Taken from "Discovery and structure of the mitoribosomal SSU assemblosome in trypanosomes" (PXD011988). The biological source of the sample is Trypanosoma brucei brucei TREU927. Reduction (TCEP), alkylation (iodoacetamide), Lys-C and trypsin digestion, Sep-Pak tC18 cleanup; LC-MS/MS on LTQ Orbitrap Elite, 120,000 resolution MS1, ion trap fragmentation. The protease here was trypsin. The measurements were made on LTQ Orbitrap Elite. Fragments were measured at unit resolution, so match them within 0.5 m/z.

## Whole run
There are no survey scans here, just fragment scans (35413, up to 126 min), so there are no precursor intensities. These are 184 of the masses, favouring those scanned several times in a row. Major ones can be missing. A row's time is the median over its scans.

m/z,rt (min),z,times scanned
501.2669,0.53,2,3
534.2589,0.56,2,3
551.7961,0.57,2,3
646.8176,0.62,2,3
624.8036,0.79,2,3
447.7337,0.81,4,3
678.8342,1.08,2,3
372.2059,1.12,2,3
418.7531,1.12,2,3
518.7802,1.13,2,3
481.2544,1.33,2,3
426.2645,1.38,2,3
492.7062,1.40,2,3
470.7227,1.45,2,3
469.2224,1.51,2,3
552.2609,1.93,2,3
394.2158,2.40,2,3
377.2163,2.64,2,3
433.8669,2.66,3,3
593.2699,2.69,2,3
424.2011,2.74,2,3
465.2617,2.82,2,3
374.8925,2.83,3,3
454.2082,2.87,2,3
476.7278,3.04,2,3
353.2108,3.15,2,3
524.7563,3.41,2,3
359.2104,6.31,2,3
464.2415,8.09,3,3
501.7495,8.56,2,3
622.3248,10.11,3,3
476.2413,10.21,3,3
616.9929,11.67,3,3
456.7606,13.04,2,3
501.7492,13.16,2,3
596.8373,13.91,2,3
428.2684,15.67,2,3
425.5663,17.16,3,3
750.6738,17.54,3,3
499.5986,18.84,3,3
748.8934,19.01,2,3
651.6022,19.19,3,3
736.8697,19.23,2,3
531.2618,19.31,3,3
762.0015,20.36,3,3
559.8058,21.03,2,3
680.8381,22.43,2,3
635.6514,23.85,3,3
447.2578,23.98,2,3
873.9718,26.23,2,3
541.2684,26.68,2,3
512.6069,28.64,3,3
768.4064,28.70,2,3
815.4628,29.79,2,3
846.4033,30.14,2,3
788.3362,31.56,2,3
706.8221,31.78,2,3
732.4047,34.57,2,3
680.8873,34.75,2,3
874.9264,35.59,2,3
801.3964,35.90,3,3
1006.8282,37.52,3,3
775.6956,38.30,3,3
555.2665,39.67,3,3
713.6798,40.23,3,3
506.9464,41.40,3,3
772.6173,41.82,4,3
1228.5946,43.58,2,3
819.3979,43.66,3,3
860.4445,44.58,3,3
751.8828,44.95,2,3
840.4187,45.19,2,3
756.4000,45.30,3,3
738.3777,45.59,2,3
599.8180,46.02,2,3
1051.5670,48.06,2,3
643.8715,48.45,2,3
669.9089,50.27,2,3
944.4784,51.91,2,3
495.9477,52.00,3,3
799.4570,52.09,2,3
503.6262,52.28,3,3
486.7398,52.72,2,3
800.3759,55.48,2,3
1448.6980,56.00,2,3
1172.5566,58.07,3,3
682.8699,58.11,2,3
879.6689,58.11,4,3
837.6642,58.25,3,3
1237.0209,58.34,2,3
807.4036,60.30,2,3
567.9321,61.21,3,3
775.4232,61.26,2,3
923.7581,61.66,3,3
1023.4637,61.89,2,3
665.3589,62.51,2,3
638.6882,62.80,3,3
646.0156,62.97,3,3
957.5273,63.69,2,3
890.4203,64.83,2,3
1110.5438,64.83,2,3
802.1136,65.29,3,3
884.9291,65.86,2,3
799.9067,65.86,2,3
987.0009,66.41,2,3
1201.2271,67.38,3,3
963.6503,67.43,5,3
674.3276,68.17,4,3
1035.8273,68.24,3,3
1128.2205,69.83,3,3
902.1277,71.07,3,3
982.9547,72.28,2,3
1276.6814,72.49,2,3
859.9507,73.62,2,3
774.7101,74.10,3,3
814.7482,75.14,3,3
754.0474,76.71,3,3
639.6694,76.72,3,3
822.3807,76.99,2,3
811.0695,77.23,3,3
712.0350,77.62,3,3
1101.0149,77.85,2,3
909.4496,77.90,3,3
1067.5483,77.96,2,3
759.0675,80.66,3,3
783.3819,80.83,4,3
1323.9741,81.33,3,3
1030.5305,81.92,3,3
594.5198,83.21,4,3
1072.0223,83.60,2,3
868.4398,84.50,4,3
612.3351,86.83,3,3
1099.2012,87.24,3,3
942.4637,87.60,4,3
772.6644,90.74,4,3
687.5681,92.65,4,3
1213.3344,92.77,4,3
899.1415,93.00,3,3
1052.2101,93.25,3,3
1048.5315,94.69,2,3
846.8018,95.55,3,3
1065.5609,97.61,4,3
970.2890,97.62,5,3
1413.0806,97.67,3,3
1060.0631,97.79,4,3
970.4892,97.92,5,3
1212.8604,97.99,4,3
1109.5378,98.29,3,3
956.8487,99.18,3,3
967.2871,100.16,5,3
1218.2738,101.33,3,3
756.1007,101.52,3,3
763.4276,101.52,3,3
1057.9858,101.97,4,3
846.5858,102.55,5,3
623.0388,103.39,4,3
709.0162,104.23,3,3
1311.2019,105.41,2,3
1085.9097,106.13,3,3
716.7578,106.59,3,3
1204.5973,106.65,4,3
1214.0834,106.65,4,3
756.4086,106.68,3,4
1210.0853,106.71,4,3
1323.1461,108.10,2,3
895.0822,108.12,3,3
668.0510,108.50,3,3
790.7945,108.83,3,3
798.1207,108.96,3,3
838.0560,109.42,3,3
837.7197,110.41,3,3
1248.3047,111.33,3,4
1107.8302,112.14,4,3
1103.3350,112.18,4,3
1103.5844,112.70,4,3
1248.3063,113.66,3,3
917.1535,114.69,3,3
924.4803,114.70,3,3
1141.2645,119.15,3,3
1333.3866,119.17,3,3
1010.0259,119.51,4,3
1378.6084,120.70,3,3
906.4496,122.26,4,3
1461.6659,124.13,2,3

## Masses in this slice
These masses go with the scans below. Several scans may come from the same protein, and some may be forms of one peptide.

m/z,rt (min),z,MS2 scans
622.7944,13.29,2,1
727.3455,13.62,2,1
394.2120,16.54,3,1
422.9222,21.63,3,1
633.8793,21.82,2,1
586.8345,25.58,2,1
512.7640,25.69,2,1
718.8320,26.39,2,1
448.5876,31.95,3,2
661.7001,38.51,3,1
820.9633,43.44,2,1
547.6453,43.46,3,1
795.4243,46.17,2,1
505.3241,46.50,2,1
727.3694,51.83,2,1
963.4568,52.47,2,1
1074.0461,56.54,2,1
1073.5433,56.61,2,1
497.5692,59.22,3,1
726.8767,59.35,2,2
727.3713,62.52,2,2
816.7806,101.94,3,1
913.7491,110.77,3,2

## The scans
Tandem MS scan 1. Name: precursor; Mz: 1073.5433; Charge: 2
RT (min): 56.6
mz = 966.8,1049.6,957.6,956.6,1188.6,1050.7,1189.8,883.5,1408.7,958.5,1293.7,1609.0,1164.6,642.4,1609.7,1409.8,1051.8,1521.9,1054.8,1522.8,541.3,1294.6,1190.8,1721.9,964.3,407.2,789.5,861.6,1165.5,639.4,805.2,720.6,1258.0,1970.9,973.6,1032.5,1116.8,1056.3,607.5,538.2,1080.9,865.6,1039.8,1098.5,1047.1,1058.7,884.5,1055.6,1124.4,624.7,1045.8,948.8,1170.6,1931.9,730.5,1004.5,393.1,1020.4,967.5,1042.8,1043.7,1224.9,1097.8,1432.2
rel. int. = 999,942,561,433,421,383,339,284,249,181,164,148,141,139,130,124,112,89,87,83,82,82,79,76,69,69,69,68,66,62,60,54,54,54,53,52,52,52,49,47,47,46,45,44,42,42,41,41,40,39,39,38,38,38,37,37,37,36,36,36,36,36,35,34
Candidate peptides:
1. TLPLLSIDEDPYFTHTQR - very strong
Protein: Mitochondrial RNA binding protein (Tb11.01.8620, Q381A0)
Assignments:
y16(2+): 966.8
y8: 1049.6
y16-18(2+): 957.6
y8 M+1: 1050.7
y11: 1408.7
y10: 1293.7
y13: 1609.0
y9: 1164.6
y5: 642.4
y11 M+1: 1409.8
y12: 1521.9
y12 M+1: 1522.8
y4: 541.3
y10 M+1: 1294.6
y14: 1721.9
b4-18: 407.2
y6: 789.5
y14(2+): 861.6
y9 M+1: 1165.5
y13(2+): 805.2
b7-18: 720.6
y8-17: 1032.5
b6-18: 607.5
b5: 538.2
y16: 1931.9
b10: 1097.8

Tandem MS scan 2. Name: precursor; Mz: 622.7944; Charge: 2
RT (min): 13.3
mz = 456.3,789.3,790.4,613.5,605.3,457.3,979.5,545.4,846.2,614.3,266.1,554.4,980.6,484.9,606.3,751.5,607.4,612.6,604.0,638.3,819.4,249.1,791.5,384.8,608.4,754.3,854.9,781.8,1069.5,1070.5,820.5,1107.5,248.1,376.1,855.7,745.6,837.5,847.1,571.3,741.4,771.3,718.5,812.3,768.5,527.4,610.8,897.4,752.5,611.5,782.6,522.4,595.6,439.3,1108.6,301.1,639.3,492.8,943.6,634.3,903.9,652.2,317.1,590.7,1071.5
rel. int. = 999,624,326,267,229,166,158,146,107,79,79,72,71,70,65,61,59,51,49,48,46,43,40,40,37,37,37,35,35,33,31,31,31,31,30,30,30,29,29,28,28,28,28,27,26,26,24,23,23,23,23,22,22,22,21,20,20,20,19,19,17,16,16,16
Candidate peptides:
1. HQC[+57.0215]TFDPALR - very strong
Protein: Mitochondrial RNA binding protein (Tb11.01.8620, Q381A0)
Assignments:
y4: 456.3
b6: 789.3
b6 M+1: 790.4
prec-18(2+): 613.5
y4 M+1: 457.3
y8: 979.5
y9-18(2+): 545.4
b2: 266.1
y8 M+1: 980.6
y7: 819.4
b2-17: 249.1
y7 M+1: 820.5
y9: 1107.5
b2-18: 248.1
y5: 571.3
b6-18: 771.3
y6: 718.5
y4-17: 439.3
y9 M+1: 1108.6

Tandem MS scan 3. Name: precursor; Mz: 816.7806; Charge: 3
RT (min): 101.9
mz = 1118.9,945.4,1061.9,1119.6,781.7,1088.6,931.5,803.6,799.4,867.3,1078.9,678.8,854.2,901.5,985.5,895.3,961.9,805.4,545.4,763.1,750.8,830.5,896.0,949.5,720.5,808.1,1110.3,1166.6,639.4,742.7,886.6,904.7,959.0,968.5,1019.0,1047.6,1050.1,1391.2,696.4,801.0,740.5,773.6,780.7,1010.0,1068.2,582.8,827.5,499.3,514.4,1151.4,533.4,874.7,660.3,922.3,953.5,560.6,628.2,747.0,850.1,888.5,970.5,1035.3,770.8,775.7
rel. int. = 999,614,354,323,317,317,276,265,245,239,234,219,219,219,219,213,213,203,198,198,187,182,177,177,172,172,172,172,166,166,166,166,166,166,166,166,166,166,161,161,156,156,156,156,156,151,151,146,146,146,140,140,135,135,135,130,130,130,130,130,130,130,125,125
Candidate peptides:
1. IVNSFVNDLFERIAAEAATIVR - weak
Protein: Histone H2B (Tb10.406.0390, Q389S5), if the peptide is right
Assignments:
y20(2+): 1118.9
b17(2+): 945.4
y19(2+): 1061.9
b20(2+): 1088.6
y9: 901.5
b9-17: 985.5
y16(2+): 895.3
y8: 830.5
y14(2+): 780.7
b6: 660.3

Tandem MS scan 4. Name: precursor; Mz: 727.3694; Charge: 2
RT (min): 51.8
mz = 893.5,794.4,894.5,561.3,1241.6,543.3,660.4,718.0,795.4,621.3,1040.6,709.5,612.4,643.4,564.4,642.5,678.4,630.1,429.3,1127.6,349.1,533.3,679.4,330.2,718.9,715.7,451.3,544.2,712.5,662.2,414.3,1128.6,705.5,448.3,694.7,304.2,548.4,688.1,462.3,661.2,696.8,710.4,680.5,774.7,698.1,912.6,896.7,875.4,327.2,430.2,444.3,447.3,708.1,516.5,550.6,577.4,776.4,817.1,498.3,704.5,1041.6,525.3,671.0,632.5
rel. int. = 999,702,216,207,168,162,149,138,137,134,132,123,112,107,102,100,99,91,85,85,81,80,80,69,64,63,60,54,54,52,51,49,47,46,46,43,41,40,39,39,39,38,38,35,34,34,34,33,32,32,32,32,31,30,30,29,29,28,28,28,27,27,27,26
Candidate peptides:
1. IVNSFVN[+0.9840]DLFER - very strong
Protein: Histone H2B (Tb10.406.0390, Q389S5)
Assignments:
y7: 893.5
y6: 794.4
y7 M+1: 894.5
b5: 561.3
y10: 1241.6
b5-18: 543.3
b6: 660.4
y6 M+1: 795.4
y10(2+): 621.3
y8: 1040.6
y10-18(2+): 612.4
b6-17: 643.4
y4: 564.4
b6-18: 642.5
y9: 1127.6
a5: 533.3
y5: 679.4
y3: 451.3
b4: 414.3
y9 M+1: 1128.6
y2: 304.2
b6 M+1: 661.2
y5 M+1: 680.5
y7-18: 875.4
b3: 327.2
y7(2+): 447.3
y6-18: 776.4
y8 M+1: 1041.6
y11(2+): 671.0

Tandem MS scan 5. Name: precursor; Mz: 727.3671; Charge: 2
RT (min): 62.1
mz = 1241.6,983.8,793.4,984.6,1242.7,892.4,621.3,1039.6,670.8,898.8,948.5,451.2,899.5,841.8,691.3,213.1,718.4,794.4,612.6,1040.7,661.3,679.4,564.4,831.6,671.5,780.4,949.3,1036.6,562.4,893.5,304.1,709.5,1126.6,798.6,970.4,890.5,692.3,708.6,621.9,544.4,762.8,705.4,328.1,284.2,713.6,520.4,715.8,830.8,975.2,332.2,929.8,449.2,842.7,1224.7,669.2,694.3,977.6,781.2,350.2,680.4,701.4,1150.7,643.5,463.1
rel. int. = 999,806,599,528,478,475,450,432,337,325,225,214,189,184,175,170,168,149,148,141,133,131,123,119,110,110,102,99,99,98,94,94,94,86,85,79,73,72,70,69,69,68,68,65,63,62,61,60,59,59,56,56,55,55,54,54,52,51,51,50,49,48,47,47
Same precursor as scan 4, but 10 min later. A modification may sit on another residue here, which would move the fragments between the two sites. The peaks in common include that scan's y2, y3, y4, y5, y10, y10(2+) and y11(2+).
Candidate peptides:
1. IVN[+0.9840]SFVNDLFER - very strong
Protein: Histone H2B (Tb10.406.0390, Q389S5)
Assignments:
y10: 1241.6
y6: 793.4
y10 M+1: 1242.7
y7: 892.4
y10(2+): 621.3
y8: 1039.6
y11(2+): 670.8
y3: 451.2
b2: 213.1
prec-18(2+): 718.4
y6 M+1: 794.4
y8 M+1: 1040.7
b6 or y5-18: 661.3
y5: 679.4
y4: 564.4
b5: 562.4
y7 M+1: 893.5
y2: 304.1
y9: 1126.6
b8: 890.5
b5-18: 544.4
b3: 328.1
y8(2+): 520.4
y10-17: 1224.7
y5 M+1: 680.4
b10: 1150.7
b6-18: 643.5

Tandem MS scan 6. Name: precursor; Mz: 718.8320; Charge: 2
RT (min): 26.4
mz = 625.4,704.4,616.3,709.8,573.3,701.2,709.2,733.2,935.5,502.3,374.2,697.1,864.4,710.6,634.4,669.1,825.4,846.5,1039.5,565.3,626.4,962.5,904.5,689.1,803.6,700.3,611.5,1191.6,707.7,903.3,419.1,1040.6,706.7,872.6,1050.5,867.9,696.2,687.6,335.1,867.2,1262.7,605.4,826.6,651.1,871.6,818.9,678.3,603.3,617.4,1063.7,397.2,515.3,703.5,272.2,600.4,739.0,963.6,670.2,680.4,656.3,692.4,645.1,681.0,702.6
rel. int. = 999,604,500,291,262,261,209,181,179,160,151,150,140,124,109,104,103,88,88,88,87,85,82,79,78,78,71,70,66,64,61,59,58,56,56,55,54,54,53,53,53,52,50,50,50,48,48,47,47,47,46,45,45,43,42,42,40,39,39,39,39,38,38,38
Candidate peptides:
1. [-17.0265]-QGYSNTVMAQQAR - very strong
Protein: Mitochondrial RNA binding protein (Tb11.01.8620, Q381A0)
Assignments:
y6: 704.4
b6-18: 616.3
prec-18(2+): 709.8
y5: 573.3
b7: 733.2
b9: 935.5
y4: 502.3
y3: 374.2
b8: 864.4
b6: 634.4
b8-18: 846.5
y8: 904.5
y7: 803.6
b11: 1191.6
b4: 419.1
b12: 1262.7
b5-18: 515.3

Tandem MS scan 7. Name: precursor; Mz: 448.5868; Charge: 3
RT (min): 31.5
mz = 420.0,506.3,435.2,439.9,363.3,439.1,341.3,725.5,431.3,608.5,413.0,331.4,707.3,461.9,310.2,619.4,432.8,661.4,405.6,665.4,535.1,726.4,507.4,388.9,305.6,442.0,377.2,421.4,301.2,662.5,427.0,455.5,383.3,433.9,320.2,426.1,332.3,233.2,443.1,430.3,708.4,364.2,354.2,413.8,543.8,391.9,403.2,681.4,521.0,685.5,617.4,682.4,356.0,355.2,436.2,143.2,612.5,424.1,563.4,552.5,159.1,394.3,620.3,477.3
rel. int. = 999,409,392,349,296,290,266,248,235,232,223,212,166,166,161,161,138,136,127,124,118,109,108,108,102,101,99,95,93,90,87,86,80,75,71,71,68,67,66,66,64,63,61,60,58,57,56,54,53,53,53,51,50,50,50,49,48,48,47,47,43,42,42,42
Candidate peptides:
1. RLSPTGLLAMER - strong
Protein: Mitochondrial RNA binding protein (Tb11.01.8620, Q381A0)
Assignments:
b8(2+): 420.0
y4: 506.3
y3: 435.2
b7(2+): 363.3
b7: 725.5
y5(2+): 310.2
y5: 619.4
b7 M+1: 726.4
y4 M+1: 507.4
b9(2+): 455.5
b10(2+): 521.0
y3 M+1: 436.2
b6: 612.5
y5 M+1: 620.3

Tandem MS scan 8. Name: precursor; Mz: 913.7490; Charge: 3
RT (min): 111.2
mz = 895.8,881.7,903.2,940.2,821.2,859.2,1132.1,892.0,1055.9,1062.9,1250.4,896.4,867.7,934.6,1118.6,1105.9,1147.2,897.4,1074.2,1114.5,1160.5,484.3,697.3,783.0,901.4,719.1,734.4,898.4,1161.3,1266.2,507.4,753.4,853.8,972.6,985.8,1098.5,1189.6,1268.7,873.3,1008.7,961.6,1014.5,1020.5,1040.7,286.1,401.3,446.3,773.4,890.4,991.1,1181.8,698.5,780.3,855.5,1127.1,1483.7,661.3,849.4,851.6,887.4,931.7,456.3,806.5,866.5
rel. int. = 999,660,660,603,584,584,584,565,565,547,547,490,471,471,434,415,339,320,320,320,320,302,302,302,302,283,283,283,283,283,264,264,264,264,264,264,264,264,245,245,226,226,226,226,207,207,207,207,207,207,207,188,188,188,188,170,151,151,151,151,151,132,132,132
Candidate peptides: no peptide assigned

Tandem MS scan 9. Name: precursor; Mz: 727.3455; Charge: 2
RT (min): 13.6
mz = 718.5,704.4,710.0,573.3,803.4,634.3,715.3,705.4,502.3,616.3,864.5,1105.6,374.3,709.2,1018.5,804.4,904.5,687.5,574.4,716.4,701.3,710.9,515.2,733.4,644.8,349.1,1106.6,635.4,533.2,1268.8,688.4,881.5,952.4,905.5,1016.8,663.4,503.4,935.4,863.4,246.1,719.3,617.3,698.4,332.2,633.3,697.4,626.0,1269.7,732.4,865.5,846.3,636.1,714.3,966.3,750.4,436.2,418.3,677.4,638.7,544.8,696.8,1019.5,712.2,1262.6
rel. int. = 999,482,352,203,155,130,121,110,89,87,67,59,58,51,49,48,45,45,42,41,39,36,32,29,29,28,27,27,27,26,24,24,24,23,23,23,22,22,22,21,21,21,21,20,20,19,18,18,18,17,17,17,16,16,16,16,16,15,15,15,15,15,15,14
Against scan 6, this peptide measures about 17.03 Da heavier. Shared peaks include scan 6's y3, y4, y5, y6, y7 and y8. Moved by the same mass: scan 6's b7 to 750.4, b8 to 881.5, b9 to 952.4.
Candidate peptides:
1. QGYSNTVMAQQAR - very strong
Protein: Mitochondrial RNA binding protein (Tb11.01.8620, Q381A0)
Assignments:
prec-18(2+): 718.5
y6: 704.4
y5: 573.3
y7: 803.4
b6-17: 634.3
y6 M+1: 705.4
y4: 502.3
b8-17: 864.5
y10: 1105.6
y3: 374.3
y9: 1018.5
y7 M+1: 804.4
y8: 904.5
y5 M+1: 574.4
b7-17: 733.4
b3: 349.1
y10 M+1: 1106.6
b6-17 M+1: 635.4
b5-17: 533.2
y11: 1268.8
b8: 881.5
b9: 952.4
y8 M+1: 905.5
y12(2+): 663.4
y4 M+1: 503.4
b9-17: 935.4
b8-18: 863.4
y2: 246.1
b3-17: 332.2
b6-18: 633.3
y11 M+1: 1269.7
b8-17 M+1: 865.5
b7: 750.4
y9 M+1: 1019.5

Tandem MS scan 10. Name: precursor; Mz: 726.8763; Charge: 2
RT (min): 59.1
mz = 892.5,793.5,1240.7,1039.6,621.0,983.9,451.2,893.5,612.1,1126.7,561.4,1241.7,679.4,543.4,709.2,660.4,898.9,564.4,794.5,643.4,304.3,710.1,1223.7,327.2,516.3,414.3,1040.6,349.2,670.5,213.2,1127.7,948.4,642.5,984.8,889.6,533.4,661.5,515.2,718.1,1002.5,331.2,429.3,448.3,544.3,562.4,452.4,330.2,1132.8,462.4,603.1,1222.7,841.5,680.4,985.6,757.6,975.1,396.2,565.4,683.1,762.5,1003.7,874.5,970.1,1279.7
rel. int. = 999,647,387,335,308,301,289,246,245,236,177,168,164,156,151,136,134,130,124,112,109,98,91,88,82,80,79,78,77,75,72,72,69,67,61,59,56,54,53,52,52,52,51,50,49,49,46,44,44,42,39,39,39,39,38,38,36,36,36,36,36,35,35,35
Against scan 5, the neutral mass is about 0.98 Da lighter. Shared peaks include scan 5's y4, y5, y6, y7, y8, y9, y10(2+) and y11(2+).
Candidate peptides:
1. IVNSFVNDLFER - very strong
Protein: Histone H2B (Tb10.406.0390, Q389S5)
Assignments:
y7: 892.5
y6: 793.5
y10: 1240.7
y8: 1039.6
y10(2+): 621.0
y3: 451.2
y7 M+1: 893.5
y10-18(2+): 612.1
y9: 1126.7
b5: 561.4
y10 M+1: 1241.7
y5: 679.4
b5-18: 543.4
b6: 660.4
y4: 564.4
y6 M+1: 794.5
b6-17: 643.4
y2: 304.3
y10-17: 1223.7
b3: 327.2
b4: 414.3
y8 M+1: 1040.6
y11(2+): 670.5
b2: 213.2
y9 M+1: 1127.7
b6-18: 642.5
b8: 889.6
a5: 533.4
b6 M+1: 661.5
prec-18(2+): 718.1
b9: 1002.5
b5 M+1: 562.4
y3 M+1: 452.4
b10-17: 1132.8
y10-18: 1222.7
y5 M+1: 680.4
b7-17: 757.6
b4-18: 396.2
y4 M+1: 565.4
b9 M+1: 1003.7
y7-18: 874.5

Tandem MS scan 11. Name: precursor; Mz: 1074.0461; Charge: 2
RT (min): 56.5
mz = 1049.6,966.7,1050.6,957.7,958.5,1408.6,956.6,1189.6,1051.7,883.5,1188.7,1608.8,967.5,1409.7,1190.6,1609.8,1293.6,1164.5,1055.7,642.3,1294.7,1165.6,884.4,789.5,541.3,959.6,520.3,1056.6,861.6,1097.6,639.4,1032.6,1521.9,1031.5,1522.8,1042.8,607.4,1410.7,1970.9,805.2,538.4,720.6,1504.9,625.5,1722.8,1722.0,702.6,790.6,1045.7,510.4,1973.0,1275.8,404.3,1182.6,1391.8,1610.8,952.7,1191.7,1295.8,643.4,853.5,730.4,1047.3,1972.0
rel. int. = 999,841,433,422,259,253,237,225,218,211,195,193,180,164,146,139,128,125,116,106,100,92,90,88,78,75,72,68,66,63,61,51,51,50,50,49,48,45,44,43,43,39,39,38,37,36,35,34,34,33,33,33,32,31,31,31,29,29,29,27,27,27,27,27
Candidate peptides:
1. TLPLLSIDEDPYFTHTQR selected as M+1 - very strong
Protein: Mitochondrial RNA binding protein (Tb11.01.8620, Q381A0)
Assignments:
y8: 1049.6
y16(2+): 966.7
y8 M+1: 1050.6
y16-18(2+): 957.7
y11: 1408.6
y13: 1608.8
y11 M+1: 1409.7
y13 M+1: 1609.8
y10: 1293.6
y9: 1164.5
y5: 642.3
y10 M+1: 1294.7
y9 M+1: 1165.6
y6: 789.5
y4: 541.3
b5-18: 520.3
y14(2+): 861.6
b10: 1097.6
y8-17: 1032.6
y12: 1521.9
y8-18: 1031.5
y12 M+1: 1522.8
b6-18: 607.4
b5: 538.4
b7-18: 720.6
b13: 1504.9
b6: 625.5
y14 M+1: 1722.8
y14: 1722.0
y6 M+1: 790.6
a5: 510.4
b17 M+1: 1973.0
y3: 404.3
y11-17: 1391.8
y7: 952.7
y5 M+1: 643.4
b8: 853.5
b17: 1972.0

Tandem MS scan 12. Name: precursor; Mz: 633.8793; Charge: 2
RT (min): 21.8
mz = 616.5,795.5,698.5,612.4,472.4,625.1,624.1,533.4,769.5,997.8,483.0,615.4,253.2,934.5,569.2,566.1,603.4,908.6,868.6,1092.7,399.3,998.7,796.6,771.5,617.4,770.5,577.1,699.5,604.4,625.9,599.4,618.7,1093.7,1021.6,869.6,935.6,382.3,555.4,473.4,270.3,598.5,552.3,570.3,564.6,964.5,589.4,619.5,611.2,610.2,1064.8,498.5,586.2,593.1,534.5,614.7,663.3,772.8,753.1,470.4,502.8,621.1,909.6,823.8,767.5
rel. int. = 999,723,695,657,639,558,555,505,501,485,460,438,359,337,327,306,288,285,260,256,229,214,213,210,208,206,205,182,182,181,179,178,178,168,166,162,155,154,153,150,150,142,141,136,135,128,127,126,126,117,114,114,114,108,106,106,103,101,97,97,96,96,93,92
Candidate peptides:
1. LREVAPELIAR - very strong
Protein: Mitochondrial RNA binding protein (Tb11.01.8620, Q381A0)
Assignments:
b7: 795.5
y6: 698.5
y4: 472.4
prec-18(2+): 625.1
y7: 769.5
y9: 997.8
b2-17: 253.2
b8: 908.6
y8: 868.6
b10: 1092.7
b3: 399.3
y9 M+1: 998.7
b7 M+1: 796.6
y7 M+1: 770.5
y6 M+1: 699.5
b10 M+1: 1093.7
b9: 1021.6
y8 M+1: 869.6
b3-17: 382.3
y4 M+1: 473.4
b2: 270.3
b5-17: 552.3
b4: 498.5
a4: 470.4
b8 M+1: 909.6
a7: 767.5

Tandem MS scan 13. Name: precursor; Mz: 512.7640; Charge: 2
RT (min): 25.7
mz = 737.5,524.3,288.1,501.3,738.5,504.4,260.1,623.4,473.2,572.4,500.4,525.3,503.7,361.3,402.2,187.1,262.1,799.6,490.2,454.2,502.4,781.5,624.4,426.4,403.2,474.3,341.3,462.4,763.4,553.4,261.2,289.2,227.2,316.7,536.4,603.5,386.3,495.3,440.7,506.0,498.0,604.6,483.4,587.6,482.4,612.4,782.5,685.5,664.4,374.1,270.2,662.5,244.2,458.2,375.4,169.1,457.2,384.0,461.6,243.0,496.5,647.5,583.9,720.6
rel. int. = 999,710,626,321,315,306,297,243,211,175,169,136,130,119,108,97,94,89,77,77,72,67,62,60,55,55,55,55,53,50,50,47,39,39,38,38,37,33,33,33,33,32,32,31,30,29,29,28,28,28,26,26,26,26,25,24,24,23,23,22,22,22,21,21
Candidate peptides:
1. TWNVYVSR - very strong
Protein: Histone H2B (Tb10.406.0390, Q389S5)
Assignments:
y6: 737.5
y4: 524.3
b2: 288.1
b4: 501.3
y6 M+1: 738.5
a2: 260.1
y5: 623.4
a4: 473.2
y4 M+1: 525.3
prec-18(2+): 503.7
y3: 361.3
b3: 402.2
y2: 262.1
b4 M+1: 502.4
y5 M+1: 624.4
b6: 763.4
b5: 664.4
a3: 374.1
b2-18: 270.2
y2-18: 244.2

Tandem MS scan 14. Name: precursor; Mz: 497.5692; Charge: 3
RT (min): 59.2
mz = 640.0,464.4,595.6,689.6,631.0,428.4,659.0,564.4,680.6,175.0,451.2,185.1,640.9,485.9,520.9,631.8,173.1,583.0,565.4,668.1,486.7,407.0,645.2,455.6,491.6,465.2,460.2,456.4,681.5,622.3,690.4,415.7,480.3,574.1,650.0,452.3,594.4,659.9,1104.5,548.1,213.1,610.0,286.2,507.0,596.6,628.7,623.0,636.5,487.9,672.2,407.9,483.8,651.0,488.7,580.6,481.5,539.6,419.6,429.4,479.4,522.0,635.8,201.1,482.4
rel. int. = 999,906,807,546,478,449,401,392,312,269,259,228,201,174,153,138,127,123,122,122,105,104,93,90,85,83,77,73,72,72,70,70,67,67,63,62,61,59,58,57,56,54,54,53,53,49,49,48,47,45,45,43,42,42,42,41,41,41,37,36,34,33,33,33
Relative to scan 10, this peptide measures about 37.95 Da heavier. Shared peaks include scan 10's b2, y3 and y4. Moved by the same mass, divided by the ion's charge: scan 10's y10(2+) to 640.0, y11(2+) to 689.6.
Candidate peptides:
1. IVNSFVNDLFER and a calcium ion in place of two protons (+37.947 Da), position not fixed by the fragments - strong
Protein: Histone H2B (Tb10.406.0390, Q389S5)
Assignments:
y10(2+): 640.0
b8(2+): 464.4
y11(2+): 689.6
b11(2+): 659.0
y4: 564.4
y1: 175.0
y3: 451.2
a2: 185.1
b9(2+): 520.9
y9(2+): 583.0
y4 M+1: 565.4
b8-18(2+) or b8-17(2+): 455.6
prec-18(3+): 491.6
y3 M+1: 452.3
b10(2+): 594.4
b2: 213.1
y2-18: 286.2

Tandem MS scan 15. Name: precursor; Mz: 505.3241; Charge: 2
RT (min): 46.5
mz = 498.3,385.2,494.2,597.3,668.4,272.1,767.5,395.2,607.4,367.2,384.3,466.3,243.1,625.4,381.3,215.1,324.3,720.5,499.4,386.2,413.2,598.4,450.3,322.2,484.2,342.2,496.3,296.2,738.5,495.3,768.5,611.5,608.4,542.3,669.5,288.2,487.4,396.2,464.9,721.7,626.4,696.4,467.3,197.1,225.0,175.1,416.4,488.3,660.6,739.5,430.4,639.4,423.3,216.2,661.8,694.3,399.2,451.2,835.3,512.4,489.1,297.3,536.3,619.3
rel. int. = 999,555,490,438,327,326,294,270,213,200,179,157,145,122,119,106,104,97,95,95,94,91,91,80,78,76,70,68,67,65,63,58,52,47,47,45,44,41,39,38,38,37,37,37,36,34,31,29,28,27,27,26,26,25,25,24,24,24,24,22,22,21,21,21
Candidate peptides:
1. EIVGILLPR - very strong
Protein: Mitochondrial RNA binding protein (Tb11.01.8620, Q381A0)
Assignments:
y4: 498.3
y3: 385.2
b5-18: 494.2
y6: 668.4
y2: 272.1
y7: 767.5
b6-18: 607.4
y3-18: 367.2
y7(2+): 384.3
b2: 243.1
b6: 625.4
b4-18: 381.3
a2: 215.1
b3-18: 324.3
b7-18: 720.5
y4 M+1: 499.4
y3 M+1: 386.2
b3: 342.2
b7: 738.5
b5-18 M+1: 495.3
y7 M+1: 768.5
b6-18 M+1: 608.4
y6 M+1: 669.5
b7-18 M+1: 721.7
b6 M+1: 626.4
y1: 175.1
b7 M+1: 739.5
b4: 399.2
b5: 512.4

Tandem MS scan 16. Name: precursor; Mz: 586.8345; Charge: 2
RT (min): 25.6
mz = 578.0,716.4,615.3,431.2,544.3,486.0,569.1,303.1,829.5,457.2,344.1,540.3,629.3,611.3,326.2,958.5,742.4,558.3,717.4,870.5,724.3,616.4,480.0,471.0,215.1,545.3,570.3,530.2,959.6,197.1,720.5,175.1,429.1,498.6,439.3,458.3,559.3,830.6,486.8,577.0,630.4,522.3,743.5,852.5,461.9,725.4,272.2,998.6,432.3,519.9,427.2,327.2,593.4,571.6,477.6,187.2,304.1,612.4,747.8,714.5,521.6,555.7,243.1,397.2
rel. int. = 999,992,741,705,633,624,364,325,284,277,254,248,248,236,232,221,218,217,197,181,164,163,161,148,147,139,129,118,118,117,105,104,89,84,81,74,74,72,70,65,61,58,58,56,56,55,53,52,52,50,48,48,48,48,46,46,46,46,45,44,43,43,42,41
Candidate peptides:
1. LTELTALQQR - very strong
Protein: Mitochondrial RNA binding protein (Tb11.01.8620, Q381A0)
Assignments:
prec-18(2+): 578.0
y6: 716.4
y5: 615.3
y3: 431.2
y4: 544.3
y2: 303.1
y7: 829.5
b4: 457.2
b3: 344.1
b5-18: 540.3
b6: 629.3
b6-18: 611.3
b3-18: 326.2
y8: 958.5
b7: 742.4
b5: 558.3
y6 M+1: 717.4
b8: 870.5
b7-18: 724.3
y5 M+1: 616.4
y8(2+): 480.0
b2: 215.1
y4 M+1: 545.3
y9(2+) or a5: 530.2
y8 M+1: 959.6
b2-18: 197.1
y1: 175.1
b4-18: 439.3
b4 M+1: 458.3
b5 M+1: 559.3
y7 M+1: 830.6
b6 M+1: 630.4
b7 M+1: 743.5
b8-18: 852.5
b9: 998.6
y3 M+1: 432.3
a2: 187.2
b6-18 M+1: 612.4
a7: 714.5

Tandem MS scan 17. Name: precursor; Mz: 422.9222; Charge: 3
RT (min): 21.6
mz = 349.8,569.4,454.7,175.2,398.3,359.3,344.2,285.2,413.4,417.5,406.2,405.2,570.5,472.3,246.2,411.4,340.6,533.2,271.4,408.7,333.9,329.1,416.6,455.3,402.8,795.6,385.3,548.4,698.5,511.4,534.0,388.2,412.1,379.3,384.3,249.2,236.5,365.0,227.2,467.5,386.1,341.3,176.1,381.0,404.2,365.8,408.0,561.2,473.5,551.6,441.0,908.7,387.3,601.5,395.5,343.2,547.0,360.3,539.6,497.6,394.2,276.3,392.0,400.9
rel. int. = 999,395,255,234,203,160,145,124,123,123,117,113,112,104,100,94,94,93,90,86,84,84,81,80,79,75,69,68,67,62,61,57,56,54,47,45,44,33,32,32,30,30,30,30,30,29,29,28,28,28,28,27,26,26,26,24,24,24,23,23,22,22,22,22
Candidate peptides:
1. LREVAPELIAR - very strong
Protein: Mitochondrial RNA binding protein (Tb11.01.8620, Q381A0)
Assignments:
y6(2+): 349.8
b5: 569.4
b8(2+): 454.7
y1: 175.2
b7(2+): 398.3
y3: 359.3
b5(2+): 285.2
b5 M+1: 570.5
y4: 472.3
y2: 246.2
b6(2+): 333.9
y6: 698.5
b9(2+): 511.4
y4 M+1: 473.5
y5: 601.5
b10(2+): 547.0
y3 M+1: 360.3

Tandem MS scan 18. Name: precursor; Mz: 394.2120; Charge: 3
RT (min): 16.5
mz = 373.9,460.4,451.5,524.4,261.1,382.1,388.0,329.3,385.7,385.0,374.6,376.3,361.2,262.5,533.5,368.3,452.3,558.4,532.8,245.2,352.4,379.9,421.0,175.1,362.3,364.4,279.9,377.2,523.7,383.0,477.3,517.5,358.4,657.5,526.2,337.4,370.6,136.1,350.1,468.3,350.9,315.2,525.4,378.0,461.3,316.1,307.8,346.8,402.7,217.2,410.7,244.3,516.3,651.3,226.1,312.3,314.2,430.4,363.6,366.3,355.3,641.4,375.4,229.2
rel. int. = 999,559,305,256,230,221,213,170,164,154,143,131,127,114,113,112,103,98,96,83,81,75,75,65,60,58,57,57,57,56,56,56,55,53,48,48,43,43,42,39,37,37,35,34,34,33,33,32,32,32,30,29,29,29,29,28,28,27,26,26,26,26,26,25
Relative to scan 13, this peptide measures about 156.10 Da heavier. The peaks in common include that scan's y3 and y4. Moved by the same mass: that scan's b3 to 558.4 (b4 here), b4 to 657.5 (b5 here).
Candidate peptides:
1. RTWNVYVSR - very strong
Protein: Histone H2B (Tb10.406.0390, Q389S5)
Assignments:
b7(2+): 460.4
b7-18(2+): 451.5
y4: 524.4
b5(2+): 329.3
y3: 361.2
b4: 558.4
y2-17: 245.2
y1: 175.1
b5: 657.5
imm Y: 136.1
y4 M+1: 525.4

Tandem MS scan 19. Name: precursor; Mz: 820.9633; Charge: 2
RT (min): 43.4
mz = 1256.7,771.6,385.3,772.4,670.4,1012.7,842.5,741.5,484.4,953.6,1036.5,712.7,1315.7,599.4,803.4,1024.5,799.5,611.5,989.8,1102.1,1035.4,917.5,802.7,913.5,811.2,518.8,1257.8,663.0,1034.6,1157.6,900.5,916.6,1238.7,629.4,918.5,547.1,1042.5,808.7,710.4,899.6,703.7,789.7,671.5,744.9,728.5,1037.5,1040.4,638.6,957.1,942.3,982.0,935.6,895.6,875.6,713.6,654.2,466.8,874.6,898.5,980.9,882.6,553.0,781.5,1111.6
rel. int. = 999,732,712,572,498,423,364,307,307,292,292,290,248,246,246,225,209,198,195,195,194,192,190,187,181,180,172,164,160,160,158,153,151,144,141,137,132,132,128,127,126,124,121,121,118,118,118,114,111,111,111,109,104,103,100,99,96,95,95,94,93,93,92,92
Candidate peptides:
1. VVTETVVATAADVPLR - very strong
Protein: Mitochondrial RNA binding protein (Tb11.01.8620, Q381A0)
Assignments:
b13: 1256.7
y15(2+): 771.6
y3: 385.3
y6: 670.4
y10: 1012.7
y8: 842.5
y7: 741.5
y4: 484.4
b10-18: 953.6
y5: 599.4
b11-18: 1024.5
b8: 799.5
b6-18: 611.5
y9: 913.5
b13 M+1: 1257.8
b12: 1157.6
b9: 900.5
b13-18: 1238.7
b6: 629.4
b11: 1042.5
b7-18: 710.4
y6 M+1: 671.5
b7: 728.5
b9-18: 882.6
b8-18: 781.5
y11: 1111.6

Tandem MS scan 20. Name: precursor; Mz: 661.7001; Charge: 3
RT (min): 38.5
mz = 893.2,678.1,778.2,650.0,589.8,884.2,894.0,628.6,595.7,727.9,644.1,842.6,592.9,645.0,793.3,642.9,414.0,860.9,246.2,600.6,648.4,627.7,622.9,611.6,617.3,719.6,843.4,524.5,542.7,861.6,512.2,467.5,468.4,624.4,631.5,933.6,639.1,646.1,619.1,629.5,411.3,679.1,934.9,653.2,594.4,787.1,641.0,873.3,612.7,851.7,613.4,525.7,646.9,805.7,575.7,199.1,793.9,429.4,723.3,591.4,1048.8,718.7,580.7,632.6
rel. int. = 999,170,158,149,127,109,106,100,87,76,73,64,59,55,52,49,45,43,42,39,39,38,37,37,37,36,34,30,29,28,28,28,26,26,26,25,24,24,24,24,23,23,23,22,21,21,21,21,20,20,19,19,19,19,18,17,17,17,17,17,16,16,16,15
Candidate peptides:
1. VVTETVVATAADVPLRDAR - very strong
Protein: Mitochondrial RNA binding protein (Tb11.01.8620, Q381A0)
Assignments:
y17(2+): 893.2
y13(2+): 678.1
y15(2+): 778.2
y17-18(3+): 589.8
y17-18(2+): 884.2
y12(2+): 628.6
y17(3+): 595.7
y16(2+): 842.6
y11(2+): 592.9
y2: 246.2
b4-18: 411.3

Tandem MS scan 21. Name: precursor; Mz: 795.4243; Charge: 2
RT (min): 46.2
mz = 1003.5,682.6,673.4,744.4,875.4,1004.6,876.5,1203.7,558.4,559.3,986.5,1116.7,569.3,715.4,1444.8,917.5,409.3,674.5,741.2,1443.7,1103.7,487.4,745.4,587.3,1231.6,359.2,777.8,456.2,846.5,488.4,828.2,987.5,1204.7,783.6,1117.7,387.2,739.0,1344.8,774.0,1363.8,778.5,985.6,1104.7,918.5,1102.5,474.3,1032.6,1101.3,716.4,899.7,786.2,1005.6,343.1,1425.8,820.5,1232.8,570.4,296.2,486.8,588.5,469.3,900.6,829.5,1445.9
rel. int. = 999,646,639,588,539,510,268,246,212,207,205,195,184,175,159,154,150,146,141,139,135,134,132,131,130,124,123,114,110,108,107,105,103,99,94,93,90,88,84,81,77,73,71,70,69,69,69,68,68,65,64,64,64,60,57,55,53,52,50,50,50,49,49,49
Candidate peptides:
1. LLC[+57.0215]SIQMADAQLVK - very strong
Protein: Mitochondrial RNA binding protein (Tb11.01.8620, Q381A0)
Assignments:
y9: 1003.5
y12(2+): 682.6
y6: 673.4
y7: 744.4
y8: 875.4
y9 M+1: 1004.6
y8 M+1: 876.5
y11: 1203.7
y5: 558.4
y9-17: 986.5
y10: 1116.7
b5-18: 569.3
b6: 715.4
b8: 917.5
y6 M+1: 674.5
b13: 1443.7
b10: 1103.7
y4: 487.4
y7 M+1: 745.4
b5: 587.3
b11: 1231.6
a3 or y3: 359.2
b4-18: 456.2
b7: 846.5
y9-17 M+1: 987.5
y11 M+1: 1204.7
y10 M+1: 1117.7
b3: 387.2
y13(2+): 739.0
b12: 1344.8
y12: 1363.8
y9-18: 985.6
b10 M+1: 1104.7
b8 M+1: 918.5
b4: 474.3
b9: 1032.6
b6 M+1: 716.4
b13-18: 1425.8
b11 M+1: 1232.8
b5-18 M+1: 570.4
b5 M+1: 588.5
y4-18: 469.3

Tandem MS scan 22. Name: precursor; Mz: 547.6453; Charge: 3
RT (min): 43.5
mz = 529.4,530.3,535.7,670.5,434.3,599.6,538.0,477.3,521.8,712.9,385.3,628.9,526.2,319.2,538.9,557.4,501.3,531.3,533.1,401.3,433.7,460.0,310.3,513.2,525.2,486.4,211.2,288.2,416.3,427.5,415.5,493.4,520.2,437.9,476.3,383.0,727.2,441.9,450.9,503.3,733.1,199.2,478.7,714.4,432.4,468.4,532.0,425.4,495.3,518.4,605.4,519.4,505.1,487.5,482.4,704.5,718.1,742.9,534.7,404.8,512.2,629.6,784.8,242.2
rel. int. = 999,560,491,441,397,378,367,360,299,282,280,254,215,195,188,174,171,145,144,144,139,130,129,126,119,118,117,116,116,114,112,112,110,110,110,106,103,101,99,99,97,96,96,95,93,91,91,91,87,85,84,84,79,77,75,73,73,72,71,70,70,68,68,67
The same neutral mass as scan 19, in a different charge state and at about the same time. Shared peaks include scan 19's y3, y5 and y6.
Candidate peptides:
1. VVTETVVATAADVPLR - strong
Protein: Mitochondrial RNA binding protein (Tb11.01.8620, Q381A0)
Assignments:
y6: 670.5
y5: 599.6
b10-18(2+): 477.3
b11(2+): 521.8
y3: 385.3
b13(2+): 628.9
b10(2+): 486.4
y2: 288.2
b9(2+): 450.9
b2: 199.2
b5-18: 512.2

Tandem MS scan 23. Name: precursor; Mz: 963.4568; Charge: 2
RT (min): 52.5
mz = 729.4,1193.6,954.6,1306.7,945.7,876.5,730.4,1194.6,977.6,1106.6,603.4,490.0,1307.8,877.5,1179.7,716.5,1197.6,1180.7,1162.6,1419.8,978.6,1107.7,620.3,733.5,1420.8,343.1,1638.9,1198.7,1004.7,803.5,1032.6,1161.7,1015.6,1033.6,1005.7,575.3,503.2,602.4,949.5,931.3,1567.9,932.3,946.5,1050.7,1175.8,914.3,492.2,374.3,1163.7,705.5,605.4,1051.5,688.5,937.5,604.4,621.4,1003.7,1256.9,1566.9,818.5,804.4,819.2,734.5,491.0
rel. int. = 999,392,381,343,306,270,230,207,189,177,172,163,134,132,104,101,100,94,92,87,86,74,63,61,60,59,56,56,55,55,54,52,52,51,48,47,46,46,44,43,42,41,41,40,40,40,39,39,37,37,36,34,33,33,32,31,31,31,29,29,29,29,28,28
Candidate peptides:
1. QC[+57.0215]AFILSETFPEEAQR - very strong
Protein: Mitochondrial RNA binding protein (Tb11.01.8620, Q381A0)
Assignments:
y6: 729.4
y10: 1193.6
prec-18(2+): 954.6
y11: 1306.7
y7: 876.5
y6 M+1: 730.4
y10 M+1: 1194.6
y8: 977.6
y9: 1106.6
b5-17: 603.4
y11 M+1: 1307.8
y7 M+1: 877.5
b10-18: 1179.7
b6-17: 716.5
b10: 1197.6
b10-18 M+1: 1180.7
y12: 1419.8
y8 M+1: 978.6
y9 M+1: 1107.7
b5: 620.3
b6: 733.5
y12 M+1: 1420.8
b3-17: 343.1
b10 M+1: 1198.7
b7-17: 803.5
b9-18: 1032.6
y4: 503.2
b5-18: 602.4
b8: 949.5
b9: 1050.7
y3: 374.3
a6: 705.5
b9 M+1: 1051.5
b5-17 M+1: 604.4
b5 M+1: 621.4
y13: 1566.9
b7-17 M+1: 804.4
b6 M+1: 734.5

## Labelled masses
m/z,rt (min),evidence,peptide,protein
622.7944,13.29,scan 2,HQC[+57.0215]TFDPALR,Mitochondrial RNA binding protein (Q381A0)
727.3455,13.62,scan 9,QGYSNTVMAQQAR,Mitochondrial RNA binding protein (Q381A0)
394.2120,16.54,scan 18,RTWNVYVSR,Histone H2B (Q389S5)
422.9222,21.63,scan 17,LREVAPELIAR,Mitochondrial RNA binding protein (Q381A0)
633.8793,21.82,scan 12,LREVAPELIAR,Mitochondrial RNA binding protein (Q381A0)
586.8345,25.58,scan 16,LTELTALQQR,Mitochondrial RNA binding protein (Q381A0)
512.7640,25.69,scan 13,TWNVYVSR,Histone H2B (Q389S5)
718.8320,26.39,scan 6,[-17.0265]-QGYSNTVMAQQAR,Mitochondrial RNA binding protein (Q381A0)
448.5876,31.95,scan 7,RLSPTGLLAMER,Mitochondrial RNA binding protein (Q381A0)
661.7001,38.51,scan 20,VVTETVVATAADVPLRDAR,Mitochondrial RNA binding protein (Q381A0)
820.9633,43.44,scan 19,VVTETVVATAADVPLR,Mitochondrial RNA binding protein (Q381A0)
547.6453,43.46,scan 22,VVTETVVATAADVPLR,Mitochondrial RNA binding protein (Q381A0)
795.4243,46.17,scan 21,LLC[+57.0215]SIQMADAQLVK,Mitochondrial RNA binding protein (Q381A0)
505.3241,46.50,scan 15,EIVGILLPR,Mitochondrial RNA binding protein (Q381A0)
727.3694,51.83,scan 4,IVNSFVN[+0.9840]DLFER,Histone H2B (Q389S5)
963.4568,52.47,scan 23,QC[+57.0215]AFILSETFPEEAQR,Mitochondrial RNA binding protein (Q381A0)
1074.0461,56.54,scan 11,TLPLLSIDEDPYFTHTQR selected as M+1,Mitochondrial RNA binding protein (Q381A0)
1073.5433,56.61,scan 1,TLPLLSIDEDPYFTHTQR,Mitochondrial RNA binding protein (Q381A0)
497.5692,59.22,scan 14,"IVNSFVNDLFER plus a calcium ion in place of two protons (+37.947 Da), site not determined",Histone H2B (Q389S5)
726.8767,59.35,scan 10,IVNSFVNDLFER,Histone H2B (Q389S5)
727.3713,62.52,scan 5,IVN[+0.9840]SFVNDLFER,Histone H2B (Q389S5)
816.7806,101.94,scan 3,IVNSFVNDLFERIAAEAATIVR (uncertain),"Histone H2B (Q389S5), if the peptide is right"
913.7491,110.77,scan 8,not assigned,-

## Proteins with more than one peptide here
- Scans 1, 2, 6, 7, 9, 11, 12, 15, 16, 17, 19, 20, 21, 22 and 23: 11 peptides of Mitochondrial RNA binding protein (Tb11.01.8620, Q381A0). These scans cover residues 133-177, 186-203, 255-274 and 282-330 of its 592 residues.
- Scans 4, 5, 10, 13, 14 and 18: 3 peptides of Histone H2B (Tb10.406.0390, Q389S5). These scans cover residues 24-32 and 50-61 of its 112 residues. Scan 3 may belong here too.